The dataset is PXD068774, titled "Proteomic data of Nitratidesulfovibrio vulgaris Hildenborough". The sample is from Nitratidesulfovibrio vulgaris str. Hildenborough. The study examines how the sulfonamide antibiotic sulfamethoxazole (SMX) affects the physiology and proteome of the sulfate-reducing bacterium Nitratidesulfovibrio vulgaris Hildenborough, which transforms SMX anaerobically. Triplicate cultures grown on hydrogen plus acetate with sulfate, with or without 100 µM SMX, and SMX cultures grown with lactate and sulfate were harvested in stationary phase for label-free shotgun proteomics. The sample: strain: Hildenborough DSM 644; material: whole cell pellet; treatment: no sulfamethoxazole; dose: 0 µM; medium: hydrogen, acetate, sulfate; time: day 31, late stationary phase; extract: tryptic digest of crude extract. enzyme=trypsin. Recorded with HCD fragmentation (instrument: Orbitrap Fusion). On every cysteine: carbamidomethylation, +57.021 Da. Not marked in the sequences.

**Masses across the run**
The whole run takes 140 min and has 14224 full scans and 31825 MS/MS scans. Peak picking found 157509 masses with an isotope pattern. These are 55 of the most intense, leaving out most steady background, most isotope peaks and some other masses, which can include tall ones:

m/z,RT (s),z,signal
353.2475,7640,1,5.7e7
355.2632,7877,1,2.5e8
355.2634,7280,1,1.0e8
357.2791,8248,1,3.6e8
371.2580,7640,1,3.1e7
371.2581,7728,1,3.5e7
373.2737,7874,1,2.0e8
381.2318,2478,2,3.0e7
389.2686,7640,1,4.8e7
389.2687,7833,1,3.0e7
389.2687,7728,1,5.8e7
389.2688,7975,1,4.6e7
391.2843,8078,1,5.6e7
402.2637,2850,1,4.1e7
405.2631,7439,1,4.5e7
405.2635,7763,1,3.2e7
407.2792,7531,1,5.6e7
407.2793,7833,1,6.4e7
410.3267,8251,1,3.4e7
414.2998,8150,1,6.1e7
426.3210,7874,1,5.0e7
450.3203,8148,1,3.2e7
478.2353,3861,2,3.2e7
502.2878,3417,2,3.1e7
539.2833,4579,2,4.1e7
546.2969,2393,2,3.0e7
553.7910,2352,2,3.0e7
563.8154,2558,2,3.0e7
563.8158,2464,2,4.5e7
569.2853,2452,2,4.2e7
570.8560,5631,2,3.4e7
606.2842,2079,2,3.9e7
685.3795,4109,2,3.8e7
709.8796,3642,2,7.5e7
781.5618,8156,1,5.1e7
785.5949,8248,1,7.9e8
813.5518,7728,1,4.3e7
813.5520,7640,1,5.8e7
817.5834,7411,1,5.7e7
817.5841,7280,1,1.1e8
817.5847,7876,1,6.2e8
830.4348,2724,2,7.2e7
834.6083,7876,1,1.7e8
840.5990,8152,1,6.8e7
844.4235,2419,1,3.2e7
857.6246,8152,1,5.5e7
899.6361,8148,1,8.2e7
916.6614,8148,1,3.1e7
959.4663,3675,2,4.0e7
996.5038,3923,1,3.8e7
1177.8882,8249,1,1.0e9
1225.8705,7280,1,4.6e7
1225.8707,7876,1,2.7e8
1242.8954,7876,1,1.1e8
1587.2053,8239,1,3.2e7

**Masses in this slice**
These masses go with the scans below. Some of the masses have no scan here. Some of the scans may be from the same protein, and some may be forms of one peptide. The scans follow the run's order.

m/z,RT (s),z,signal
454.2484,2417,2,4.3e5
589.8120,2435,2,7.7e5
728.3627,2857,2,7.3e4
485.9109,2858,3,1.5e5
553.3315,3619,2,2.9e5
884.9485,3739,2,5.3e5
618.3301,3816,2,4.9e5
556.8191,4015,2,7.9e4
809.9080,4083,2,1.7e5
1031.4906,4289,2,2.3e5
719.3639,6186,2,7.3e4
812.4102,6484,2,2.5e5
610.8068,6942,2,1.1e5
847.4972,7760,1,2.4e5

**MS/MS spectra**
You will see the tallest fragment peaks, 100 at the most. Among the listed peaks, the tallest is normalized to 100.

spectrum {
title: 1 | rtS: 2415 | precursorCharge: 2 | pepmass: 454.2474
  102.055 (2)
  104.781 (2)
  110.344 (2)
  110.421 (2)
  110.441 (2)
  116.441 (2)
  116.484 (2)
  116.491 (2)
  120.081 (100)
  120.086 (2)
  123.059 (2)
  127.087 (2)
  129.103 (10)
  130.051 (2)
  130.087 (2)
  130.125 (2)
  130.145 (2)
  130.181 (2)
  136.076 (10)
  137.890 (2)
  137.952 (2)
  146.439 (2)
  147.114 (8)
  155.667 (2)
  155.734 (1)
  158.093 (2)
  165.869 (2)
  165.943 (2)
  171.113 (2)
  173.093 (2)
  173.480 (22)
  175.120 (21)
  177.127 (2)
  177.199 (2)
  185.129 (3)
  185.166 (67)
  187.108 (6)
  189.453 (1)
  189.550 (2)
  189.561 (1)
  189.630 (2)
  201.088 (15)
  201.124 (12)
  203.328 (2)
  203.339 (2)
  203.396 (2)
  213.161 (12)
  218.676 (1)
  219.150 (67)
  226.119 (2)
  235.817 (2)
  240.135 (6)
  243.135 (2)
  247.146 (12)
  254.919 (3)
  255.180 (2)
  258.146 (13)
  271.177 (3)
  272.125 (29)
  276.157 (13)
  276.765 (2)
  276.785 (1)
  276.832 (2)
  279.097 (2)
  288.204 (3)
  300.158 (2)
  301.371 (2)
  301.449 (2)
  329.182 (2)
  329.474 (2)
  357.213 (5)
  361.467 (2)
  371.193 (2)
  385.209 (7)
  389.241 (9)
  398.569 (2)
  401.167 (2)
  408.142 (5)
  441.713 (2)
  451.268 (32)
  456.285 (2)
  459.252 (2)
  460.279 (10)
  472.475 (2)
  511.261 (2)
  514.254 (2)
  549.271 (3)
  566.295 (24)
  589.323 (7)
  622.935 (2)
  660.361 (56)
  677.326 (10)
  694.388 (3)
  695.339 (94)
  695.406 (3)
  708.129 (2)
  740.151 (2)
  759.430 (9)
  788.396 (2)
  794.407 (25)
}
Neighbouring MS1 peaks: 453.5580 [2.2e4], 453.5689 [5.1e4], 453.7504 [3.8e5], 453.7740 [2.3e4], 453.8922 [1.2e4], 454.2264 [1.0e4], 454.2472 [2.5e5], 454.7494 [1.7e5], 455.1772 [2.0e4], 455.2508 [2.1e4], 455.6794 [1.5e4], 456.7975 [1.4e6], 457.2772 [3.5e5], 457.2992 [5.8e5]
Candidate peptides:
  LVEDYLR: 0.99
Source protein: Glycoside hydrolase family 57 N-terminal domain-containing protein (DVU_2472, Q728Y0)
Assigned peaks:
y1	175.120
y2	288.204
y3	451.268
y4	566.295
y5	695.339
y6	794.407
b2	213.161
y1-NH3	158.093
y2-NH3	271.177
y4-NH3	549.271
y5-H2O	677.326
a2	185.166
int EDY	408.142
imm(E)	102.055
imm(Y)	136.076
Probable co-eluting peptide: FVAEALEK/2 at m/z 453.75, with y1 147.114, b2 247.146, y2 276.157, y3 389.241, y4 460.279, y5 589.323, y6 660.361, y7 759.430

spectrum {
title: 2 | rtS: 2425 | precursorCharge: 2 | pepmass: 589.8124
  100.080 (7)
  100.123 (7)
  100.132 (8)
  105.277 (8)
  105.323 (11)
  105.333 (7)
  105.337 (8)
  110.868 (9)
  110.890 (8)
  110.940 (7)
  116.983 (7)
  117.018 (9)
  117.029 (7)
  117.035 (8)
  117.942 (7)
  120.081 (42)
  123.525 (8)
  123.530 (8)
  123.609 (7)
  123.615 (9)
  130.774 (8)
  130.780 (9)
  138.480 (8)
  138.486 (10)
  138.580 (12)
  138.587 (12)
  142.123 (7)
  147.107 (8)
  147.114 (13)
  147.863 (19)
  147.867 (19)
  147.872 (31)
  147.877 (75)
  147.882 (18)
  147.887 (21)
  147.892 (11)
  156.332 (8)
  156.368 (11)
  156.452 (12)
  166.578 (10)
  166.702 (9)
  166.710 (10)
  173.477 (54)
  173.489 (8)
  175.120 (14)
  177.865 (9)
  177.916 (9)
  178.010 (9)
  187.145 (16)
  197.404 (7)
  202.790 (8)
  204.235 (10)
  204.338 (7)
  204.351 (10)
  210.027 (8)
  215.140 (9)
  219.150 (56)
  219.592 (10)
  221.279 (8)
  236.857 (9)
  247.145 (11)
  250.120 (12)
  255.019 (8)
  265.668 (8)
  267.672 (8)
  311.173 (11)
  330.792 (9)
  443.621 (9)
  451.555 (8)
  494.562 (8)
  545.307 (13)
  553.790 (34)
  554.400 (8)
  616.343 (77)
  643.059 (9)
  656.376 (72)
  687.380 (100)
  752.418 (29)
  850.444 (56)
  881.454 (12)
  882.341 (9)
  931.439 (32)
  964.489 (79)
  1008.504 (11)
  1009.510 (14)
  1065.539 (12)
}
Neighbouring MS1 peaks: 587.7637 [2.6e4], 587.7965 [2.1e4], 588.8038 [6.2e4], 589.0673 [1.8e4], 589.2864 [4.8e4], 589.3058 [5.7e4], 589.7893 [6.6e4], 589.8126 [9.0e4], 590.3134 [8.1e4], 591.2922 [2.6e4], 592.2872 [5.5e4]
Candidate peptides:
  LTNYAAQLER: 0.99
Source protein: Glycoside hydrolase family 57 N-terminal domain-containing protein (DVU_2472, Q728Y0)
Assigned peaks:
y1	175.120
y4	545.307
y5	616.343
y6	687.380
y7	850.444
y8	964.489
y9	1065.539
b2	215.140
b3-H2O	311.173
a2	187.145

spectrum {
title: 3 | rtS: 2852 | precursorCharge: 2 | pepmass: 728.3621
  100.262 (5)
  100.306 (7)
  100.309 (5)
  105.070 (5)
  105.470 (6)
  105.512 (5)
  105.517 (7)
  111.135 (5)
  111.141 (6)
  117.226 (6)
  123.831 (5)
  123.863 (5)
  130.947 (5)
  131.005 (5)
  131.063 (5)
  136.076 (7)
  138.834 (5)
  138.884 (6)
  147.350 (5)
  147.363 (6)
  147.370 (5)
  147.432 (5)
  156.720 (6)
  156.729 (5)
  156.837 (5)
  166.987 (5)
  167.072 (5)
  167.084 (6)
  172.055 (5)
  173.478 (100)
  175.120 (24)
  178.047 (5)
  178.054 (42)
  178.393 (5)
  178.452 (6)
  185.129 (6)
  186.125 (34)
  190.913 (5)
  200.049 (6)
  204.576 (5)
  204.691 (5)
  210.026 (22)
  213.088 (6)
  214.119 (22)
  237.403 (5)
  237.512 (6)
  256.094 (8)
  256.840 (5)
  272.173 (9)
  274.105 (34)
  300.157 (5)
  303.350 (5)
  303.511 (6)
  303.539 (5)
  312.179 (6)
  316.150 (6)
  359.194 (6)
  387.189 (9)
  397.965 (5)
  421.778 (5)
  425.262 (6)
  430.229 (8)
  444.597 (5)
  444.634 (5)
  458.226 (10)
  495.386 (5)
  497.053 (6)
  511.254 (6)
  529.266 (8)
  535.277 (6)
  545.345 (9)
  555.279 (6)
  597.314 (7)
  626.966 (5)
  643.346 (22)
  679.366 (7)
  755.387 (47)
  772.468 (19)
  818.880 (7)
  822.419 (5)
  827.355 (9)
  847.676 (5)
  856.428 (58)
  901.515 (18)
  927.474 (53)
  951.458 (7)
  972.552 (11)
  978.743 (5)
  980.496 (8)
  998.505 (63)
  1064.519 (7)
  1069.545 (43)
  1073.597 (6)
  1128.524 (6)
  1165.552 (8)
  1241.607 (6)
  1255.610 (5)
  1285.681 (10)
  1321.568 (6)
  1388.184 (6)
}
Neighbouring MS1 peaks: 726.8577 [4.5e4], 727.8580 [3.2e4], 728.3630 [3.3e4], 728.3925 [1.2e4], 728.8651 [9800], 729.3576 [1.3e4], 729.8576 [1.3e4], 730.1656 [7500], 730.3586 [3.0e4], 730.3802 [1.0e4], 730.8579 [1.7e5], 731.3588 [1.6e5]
Candidate peptides:
  ASDLAAATGTGDIHR: 0.99
Source protein: Glycoside hydrolase family 57 N-terminal domain-containing protein (DVU_2472, Q728Y0)
Assigned peaks:
y1	175.120
y2	312.179
y3	425.262
y5	597.314
y7	755.387
y8	856.428
y9	927.474
y10	998.505
y11	1069.545
y11^2+	535.277
b3	274.105
b4	387.189
b5	458.226
b6	529.266
y10-H2O	980.496
b3-H2O	256.094
b6-H2O	511.254
a4	359.194
a5	430.229
int AAA	214.119
int DLA	300.157
int SDL	316.150

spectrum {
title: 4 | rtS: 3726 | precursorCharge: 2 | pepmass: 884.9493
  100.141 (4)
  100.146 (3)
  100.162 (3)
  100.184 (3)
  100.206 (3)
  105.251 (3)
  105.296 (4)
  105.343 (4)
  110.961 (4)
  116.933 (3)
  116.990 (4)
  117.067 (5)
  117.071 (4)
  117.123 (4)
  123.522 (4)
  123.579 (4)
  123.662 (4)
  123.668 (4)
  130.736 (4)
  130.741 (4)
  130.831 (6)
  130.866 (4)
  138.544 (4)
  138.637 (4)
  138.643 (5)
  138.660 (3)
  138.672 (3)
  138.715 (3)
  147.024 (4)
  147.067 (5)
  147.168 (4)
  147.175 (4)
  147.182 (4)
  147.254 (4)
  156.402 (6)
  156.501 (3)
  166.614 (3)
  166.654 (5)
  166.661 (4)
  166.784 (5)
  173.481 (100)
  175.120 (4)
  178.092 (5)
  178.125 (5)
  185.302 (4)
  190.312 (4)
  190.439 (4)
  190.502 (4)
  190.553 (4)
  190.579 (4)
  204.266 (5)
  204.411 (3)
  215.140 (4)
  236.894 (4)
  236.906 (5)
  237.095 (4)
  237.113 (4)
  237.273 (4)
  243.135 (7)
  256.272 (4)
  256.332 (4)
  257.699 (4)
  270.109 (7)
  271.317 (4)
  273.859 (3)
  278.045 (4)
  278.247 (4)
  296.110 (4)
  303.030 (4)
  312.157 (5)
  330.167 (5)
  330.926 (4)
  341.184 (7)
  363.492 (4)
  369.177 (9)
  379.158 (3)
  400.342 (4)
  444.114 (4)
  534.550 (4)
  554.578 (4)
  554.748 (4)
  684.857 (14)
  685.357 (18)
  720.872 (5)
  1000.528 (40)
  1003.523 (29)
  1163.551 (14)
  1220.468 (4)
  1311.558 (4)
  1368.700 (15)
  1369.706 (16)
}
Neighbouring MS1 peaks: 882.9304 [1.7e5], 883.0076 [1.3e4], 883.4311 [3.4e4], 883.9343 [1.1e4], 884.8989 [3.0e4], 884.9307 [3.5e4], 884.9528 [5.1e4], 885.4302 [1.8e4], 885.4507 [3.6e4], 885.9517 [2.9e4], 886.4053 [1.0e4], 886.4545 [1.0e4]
Candidate peptides:
  LESAPGDVPLQGMAEVR: 0.90
Source protein: Glycoside hydrolase family 57 N-terminal domain-containing protein (DVU_2472, Q728Y0)
Assigned peaks:
y1	175.120
y9	1000.528
y13	1368.700
y13^2+	684.857
b2	243.135
b3	330.167
b3-H2O	312.157
a2	215.140
y13^2+ 13C	685.357
y13 13C	1369.706

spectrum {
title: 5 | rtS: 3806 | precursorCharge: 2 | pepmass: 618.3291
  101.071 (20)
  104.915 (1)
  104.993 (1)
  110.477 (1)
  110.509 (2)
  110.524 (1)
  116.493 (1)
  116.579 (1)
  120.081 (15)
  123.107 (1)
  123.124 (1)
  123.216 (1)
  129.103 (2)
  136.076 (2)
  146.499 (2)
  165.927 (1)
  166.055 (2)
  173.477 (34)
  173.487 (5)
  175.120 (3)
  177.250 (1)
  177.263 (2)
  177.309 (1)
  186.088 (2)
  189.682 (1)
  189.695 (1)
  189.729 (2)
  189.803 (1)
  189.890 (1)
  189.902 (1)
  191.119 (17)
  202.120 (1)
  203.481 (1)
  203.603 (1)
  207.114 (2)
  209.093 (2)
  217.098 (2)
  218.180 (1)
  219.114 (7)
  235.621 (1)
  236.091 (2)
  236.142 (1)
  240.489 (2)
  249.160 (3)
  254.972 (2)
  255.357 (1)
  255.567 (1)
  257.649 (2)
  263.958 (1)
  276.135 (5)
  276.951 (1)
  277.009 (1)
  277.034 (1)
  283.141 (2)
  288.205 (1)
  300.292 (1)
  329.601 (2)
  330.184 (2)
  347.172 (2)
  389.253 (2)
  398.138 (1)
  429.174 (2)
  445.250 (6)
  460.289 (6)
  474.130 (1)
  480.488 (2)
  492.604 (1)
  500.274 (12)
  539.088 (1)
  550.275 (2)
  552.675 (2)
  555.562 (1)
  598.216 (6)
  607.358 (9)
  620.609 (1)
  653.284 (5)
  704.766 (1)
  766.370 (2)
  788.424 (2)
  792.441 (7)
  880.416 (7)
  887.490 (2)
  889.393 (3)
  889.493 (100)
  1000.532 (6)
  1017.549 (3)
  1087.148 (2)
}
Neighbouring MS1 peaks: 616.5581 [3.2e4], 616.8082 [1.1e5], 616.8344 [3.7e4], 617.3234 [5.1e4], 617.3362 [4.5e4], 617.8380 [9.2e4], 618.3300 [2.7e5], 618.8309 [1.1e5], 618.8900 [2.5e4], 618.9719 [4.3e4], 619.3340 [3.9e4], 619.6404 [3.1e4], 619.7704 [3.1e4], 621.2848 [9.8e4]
Candidate peptides:
  AFQPGQFATLR: 0.99
Source protein: Oxidoreductase, FAD/NAD-binding family (DVU_2360, Q729J0)
Assigned peaks:
y1	175.120
y2	288.205
y3	389.253
y4	460.289
y5	607.358
y7	792.441
y8	889.493
y8^2+	445.250
y9	1017.549
b2	219.114
b3	347.172
y9-NH3	1000.532
y9-H2O^2+	500.274
a2	191.119
int GQ	186.088
int FQ	276.135
int QPG	283.141
imm(Q)	101.071
imm(F)	120.081

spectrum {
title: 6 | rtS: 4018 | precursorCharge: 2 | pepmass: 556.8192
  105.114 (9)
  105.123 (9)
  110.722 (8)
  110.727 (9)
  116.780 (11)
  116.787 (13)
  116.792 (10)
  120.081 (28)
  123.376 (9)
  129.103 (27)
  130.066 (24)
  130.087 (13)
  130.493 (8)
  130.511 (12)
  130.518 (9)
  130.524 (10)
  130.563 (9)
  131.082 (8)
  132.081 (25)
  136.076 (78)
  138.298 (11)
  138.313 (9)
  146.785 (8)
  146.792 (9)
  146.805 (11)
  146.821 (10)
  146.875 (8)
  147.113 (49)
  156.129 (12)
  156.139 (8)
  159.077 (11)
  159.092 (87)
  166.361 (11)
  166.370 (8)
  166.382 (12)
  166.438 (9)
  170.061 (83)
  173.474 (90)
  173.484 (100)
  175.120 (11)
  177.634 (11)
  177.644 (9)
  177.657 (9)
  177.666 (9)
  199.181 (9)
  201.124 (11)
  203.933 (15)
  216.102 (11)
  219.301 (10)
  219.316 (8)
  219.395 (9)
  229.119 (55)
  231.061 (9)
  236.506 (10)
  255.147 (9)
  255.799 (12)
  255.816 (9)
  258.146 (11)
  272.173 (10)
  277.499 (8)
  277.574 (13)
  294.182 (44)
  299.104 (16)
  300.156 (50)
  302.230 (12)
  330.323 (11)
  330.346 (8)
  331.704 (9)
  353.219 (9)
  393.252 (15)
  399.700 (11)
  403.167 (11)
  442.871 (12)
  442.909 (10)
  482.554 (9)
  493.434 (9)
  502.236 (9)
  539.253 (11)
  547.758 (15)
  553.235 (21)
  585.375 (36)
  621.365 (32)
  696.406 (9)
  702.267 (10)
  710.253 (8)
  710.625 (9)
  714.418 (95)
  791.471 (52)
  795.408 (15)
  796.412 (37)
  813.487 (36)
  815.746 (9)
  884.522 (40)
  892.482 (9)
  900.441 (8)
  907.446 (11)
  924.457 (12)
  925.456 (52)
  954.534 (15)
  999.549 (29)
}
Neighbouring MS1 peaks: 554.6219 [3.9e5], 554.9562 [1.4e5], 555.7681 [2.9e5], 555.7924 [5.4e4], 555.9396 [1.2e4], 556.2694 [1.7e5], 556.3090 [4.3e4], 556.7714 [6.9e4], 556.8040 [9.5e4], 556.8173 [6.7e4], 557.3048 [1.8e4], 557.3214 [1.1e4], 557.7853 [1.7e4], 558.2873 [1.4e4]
Candidate peptides:
  LDAVESLLPR: 0.99
Source protein: Bifunctional protein GlmU (glmU, Q728D5)
Assigned peaks:
y1	175.120
y2	272.173
y5	585.375
y6	714.418
y7	813.487
y8	884.522
y9	999.549
b2	229.119
b3	300.156
y2-NH3	255.147
y6-H2O	696.406
a2	201.124

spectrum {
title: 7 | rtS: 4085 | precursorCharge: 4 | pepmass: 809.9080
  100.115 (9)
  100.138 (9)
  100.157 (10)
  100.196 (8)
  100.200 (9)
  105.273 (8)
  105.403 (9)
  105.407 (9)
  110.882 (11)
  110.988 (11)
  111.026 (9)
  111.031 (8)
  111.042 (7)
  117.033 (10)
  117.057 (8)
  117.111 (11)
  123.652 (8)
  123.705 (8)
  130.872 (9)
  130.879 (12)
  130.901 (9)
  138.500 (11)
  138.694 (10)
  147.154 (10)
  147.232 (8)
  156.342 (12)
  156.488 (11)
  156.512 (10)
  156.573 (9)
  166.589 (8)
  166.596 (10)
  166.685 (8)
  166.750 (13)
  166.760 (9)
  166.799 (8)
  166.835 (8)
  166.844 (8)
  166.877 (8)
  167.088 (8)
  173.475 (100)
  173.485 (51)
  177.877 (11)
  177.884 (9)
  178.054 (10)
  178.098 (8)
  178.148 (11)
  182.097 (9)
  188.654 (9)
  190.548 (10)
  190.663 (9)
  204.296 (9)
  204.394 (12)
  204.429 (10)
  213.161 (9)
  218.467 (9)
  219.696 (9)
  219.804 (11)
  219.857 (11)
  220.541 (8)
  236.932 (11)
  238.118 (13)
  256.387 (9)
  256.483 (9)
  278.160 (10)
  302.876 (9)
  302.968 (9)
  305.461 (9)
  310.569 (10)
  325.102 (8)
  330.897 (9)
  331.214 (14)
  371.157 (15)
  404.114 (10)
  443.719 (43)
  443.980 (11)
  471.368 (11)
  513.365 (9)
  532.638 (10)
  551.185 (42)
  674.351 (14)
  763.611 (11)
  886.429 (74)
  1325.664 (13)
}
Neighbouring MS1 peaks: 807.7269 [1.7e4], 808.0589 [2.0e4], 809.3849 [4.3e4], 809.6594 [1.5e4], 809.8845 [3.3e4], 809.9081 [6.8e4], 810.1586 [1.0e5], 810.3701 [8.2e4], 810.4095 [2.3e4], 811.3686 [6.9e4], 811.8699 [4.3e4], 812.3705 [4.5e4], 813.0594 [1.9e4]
Candidate peptides:
  VLATQSTAAATPSADSAQPAAPGTALPDALEDAR picked at isotope +1: 0.60
Source protein: Glycoside hydrolase family 57 N-terminal domain-containing protein (DVU_2472, Q728Y0), if the peptide is right
Assigned peaks:
y6	674.351
y8	886.429
y8^2+	443.719
b2	213.161

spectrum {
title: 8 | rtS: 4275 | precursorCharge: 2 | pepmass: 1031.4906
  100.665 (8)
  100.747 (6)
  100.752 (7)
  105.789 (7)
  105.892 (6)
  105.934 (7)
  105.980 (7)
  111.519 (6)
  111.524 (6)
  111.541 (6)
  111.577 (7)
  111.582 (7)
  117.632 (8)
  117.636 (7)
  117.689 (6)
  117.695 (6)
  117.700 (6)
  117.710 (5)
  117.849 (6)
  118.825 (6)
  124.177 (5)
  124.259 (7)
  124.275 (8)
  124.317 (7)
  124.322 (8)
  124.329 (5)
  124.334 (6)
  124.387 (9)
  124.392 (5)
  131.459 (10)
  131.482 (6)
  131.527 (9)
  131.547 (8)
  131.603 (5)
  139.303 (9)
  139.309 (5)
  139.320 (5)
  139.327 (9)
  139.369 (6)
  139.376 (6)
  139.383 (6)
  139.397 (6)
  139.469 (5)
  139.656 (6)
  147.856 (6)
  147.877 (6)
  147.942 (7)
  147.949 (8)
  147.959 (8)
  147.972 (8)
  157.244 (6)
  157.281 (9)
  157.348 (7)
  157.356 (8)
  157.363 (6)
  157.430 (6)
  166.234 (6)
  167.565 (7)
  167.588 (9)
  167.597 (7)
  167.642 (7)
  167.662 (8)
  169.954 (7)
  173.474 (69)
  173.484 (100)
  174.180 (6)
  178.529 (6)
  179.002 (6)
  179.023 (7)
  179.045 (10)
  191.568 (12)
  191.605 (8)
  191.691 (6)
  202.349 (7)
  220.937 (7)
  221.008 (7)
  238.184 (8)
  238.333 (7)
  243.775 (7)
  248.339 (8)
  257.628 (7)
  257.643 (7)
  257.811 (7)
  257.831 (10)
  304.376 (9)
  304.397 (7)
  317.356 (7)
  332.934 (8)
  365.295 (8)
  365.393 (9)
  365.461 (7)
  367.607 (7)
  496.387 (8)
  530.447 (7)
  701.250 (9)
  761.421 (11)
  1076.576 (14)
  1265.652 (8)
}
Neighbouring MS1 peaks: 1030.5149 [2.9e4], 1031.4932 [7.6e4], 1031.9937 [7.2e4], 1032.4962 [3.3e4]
Candidate peptides:
  ETNPDLNSDPAFPAVAFEK: 0.60
Source protein: Oxidoreductase, FAD/NAD-binding family (DVU_2360, Q729J0), if the peptide is right
Assigned peaks:
y7	761.421
y10	1076.576

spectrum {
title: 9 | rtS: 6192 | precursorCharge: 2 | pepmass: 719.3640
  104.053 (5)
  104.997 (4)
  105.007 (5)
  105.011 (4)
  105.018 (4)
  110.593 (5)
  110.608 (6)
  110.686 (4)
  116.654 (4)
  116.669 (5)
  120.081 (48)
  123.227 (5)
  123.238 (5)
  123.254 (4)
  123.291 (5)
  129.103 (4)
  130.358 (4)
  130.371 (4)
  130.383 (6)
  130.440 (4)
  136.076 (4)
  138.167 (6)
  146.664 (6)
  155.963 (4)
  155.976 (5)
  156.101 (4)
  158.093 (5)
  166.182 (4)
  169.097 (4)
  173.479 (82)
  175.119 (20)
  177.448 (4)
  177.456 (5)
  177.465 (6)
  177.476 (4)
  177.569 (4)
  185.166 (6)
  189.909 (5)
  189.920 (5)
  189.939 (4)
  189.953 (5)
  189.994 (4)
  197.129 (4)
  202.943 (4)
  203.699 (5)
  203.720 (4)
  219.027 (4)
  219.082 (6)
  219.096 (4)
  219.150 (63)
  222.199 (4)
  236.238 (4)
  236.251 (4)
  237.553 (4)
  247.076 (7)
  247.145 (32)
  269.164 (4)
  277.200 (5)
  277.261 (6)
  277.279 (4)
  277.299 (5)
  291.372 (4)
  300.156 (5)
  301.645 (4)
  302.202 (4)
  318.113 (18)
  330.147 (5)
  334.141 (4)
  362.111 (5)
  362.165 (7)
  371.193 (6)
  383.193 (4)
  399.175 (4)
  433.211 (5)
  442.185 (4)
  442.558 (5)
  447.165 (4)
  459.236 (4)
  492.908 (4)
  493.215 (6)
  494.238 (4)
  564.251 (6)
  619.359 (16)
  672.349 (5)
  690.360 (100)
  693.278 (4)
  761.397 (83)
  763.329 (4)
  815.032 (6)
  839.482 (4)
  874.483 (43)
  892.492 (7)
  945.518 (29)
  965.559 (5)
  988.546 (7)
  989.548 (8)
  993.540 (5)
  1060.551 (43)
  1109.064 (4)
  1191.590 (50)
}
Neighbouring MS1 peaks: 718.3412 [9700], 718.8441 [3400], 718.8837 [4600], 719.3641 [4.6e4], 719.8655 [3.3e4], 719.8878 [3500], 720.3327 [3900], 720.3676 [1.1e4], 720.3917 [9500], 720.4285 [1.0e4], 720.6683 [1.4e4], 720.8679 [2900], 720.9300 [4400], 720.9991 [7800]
Candidate peptides:
  FVMDALAPVFGDR: 0.99
Source protein: Bifunctional protein GlmU (glmU, Q728D5)
Assigned peaks:
y1	175.119
y4	494.238
y6	690.360
y7	761.397
y8	874.483
y9	945.518
y10	1060.551
y11	1191.590
b2	247.145
b4	493.215
b5	564.251
y1-NH3	158.093
y6-H2O	672.349
a2	219.150
int AP	169.097
int PV	197.129
int MD-CO	219.082
int MD	247.076
int DAL	300.156
int MDA	318.113
int DALA	371.193
imm(M)	104.053
imm(F)	120.081

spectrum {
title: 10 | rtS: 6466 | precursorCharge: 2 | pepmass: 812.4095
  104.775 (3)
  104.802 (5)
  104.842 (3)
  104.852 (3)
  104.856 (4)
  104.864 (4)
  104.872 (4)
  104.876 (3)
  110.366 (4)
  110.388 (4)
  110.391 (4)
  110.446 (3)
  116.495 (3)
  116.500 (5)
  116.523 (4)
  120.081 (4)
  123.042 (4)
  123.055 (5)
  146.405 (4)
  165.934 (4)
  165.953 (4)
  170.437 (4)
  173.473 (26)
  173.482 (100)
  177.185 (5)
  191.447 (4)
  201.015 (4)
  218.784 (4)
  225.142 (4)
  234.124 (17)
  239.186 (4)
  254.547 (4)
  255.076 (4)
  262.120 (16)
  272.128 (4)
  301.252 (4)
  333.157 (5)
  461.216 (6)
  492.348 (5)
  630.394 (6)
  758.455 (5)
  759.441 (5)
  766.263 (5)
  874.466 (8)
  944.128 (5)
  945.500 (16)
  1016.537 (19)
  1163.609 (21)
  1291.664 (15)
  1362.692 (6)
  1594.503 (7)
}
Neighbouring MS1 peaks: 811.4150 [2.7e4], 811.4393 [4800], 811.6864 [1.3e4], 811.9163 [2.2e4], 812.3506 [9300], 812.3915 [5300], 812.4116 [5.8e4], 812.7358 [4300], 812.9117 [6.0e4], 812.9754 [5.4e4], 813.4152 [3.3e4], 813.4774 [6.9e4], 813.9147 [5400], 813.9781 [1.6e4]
Candidate peptides:
  NFAGAFAADELAGLTR: 0.99
Source protein: Oxidoreductase, FAD/NAD-binding family (DVU_2360, Q729J0)
Assigned peaks:
y6	630.394
y7	759.441
y8	874.466
y9	945.500
y10	1016.537
y11	1163.609
y13	1291.664
y14	1362.692
b2	262.120
b3	333.157
b5	461.216
a2	234.124
imm(F)	120.081

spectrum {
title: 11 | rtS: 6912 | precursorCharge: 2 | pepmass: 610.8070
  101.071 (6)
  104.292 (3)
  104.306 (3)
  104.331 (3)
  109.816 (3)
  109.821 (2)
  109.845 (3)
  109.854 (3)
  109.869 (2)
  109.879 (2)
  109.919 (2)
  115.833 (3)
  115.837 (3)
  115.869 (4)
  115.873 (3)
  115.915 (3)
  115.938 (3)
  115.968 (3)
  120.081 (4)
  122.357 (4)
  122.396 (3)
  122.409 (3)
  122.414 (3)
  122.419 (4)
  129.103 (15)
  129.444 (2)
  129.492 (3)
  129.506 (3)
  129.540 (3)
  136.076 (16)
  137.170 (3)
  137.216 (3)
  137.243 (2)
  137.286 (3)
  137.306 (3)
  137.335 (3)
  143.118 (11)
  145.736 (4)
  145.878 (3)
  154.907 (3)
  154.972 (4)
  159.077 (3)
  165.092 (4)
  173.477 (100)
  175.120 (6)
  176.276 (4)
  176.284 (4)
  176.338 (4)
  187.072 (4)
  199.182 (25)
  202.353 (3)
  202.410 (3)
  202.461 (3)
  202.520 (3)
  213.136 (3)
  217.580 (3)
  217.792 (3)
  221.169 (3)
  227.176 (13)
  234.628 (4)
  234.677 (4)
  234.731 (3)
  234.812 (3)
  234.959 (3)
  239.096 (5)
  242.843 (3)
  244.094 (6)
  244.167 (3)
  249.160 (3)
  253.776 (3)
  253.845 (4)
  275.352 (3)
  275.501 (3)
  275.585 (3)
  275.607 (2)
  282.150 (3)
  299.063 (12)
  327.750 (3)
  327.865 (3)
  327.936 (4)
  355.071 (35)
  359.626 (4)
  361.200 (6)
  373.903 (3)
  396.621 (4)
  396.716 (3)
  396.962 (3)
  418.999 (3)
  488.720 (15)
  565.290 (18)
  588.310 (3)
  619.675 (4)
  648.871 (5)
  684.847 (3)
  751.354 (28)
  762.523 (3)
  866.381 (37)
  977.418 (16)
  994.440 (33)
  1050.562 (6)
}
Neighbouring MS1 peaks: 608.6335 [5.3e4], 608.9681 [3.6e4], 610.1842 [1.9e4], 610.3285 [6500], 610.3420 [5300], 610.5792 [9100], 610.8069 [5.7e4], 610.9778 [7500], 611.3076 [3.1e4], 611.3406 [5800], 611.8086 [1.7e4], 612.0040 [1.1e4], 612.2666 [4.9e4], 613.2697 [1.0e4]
Candidate peptides:
  LLQDGEGFWR: 0.99
Source protein: Glycoside hydrolase family 57 N-terminal domain-containing protein (DVU_2472, Q728Y0)
Assigned peaks:
y1	175.120
y2	361.200
y4	565.290
y6	751.354
y7	866.381
y8	994.440
b2	227.176
y8-NH3	977.418
y8-H2O^2+	488.720
a2	199.182
int GEG	244.094
imm(Q)	101.071
imm(F)	120.081

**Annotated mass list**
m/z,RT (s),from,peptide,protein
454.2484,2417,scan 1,LVEDYLR,Glycoside hydrolase family 57 N-terminal domain-containing protein (Q728Y0)
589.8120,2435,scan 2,LTNYAAQLER,Glycoside hydrolase family 57 N-terminal domain-containing protein (Q728Y0)
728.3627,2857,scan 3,ASDLAAATGTGDIHR,Glycoside hydrolase family 57 N-terminal domain-containing protein (Q728Y0)
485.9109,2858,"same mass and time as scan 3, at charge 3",ASDLAAATGTGDIHR,Glycoside hydrolase family 57 N-terminal domain-containing protein (Q728Y0)
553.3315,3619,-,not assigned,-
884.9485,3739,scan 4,LESAPGDVPLQGMAEVR,Glycoside hydrolase family 57 N-terminal domain-containing protein (Q728Y0)
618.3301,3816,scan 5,AFQPGQFATLR,"Oxidoreductase, FAD/NAD-binding family (Q729J0)"
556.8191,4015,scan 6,LDAVESLLPR,glmU
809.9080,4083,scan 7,VLATQSTAAATPSADSAQPAAPGTALPDALEDAR picked at isotope +1 (uncertain),"Glycoside hydrolase family 57 N-terminal domain-containing protein (Q728Y0), if the peptide is right"
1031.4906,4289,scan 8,ETNPDLNSDPAFPAVAFEK (uncertain),"Oxidoreductase, FAD/NAD-binding family (Q729J0), if the peptide is right"
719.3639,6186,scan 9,FVMDALAPVFGDR,glmU
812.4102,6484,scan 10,NFAGAFAADELAGLTR,"Oxidoreductase, FAD/NAD-binding family (Q729J0)"
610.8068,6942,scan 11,LLQDGEGFWR,Glycoside hydrolase family 57 N-terminal domain-containing protein (Q728Y0)
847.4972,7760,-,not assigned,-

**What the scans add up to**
- Scans 1, 2, 3, 4 and 11: 5 peptides of Glycoside hydrolase family 57 N-terminal domain-containing protein (DVU_2472, Q728Y0). These scans cover residues 237-246, 293-302, 476-490, 561-577 and 696-702 of its 779 residues. Scan 7 may belong here too.
- Scans 5 and 10: 2 peptides of Oxidoreductase, FAD/NAD-binding family (DVU_2360, Q729J0). These scans cover residues 56-66 and 168-183 of its 268 residues. Scan 8 may belong here too.
- Scans 6 and 9: 2 peptides of Bifunctional protein GlmU (glmU, Q728D5). These scans cover residues 37-49 and 180-189 of its 455 residues.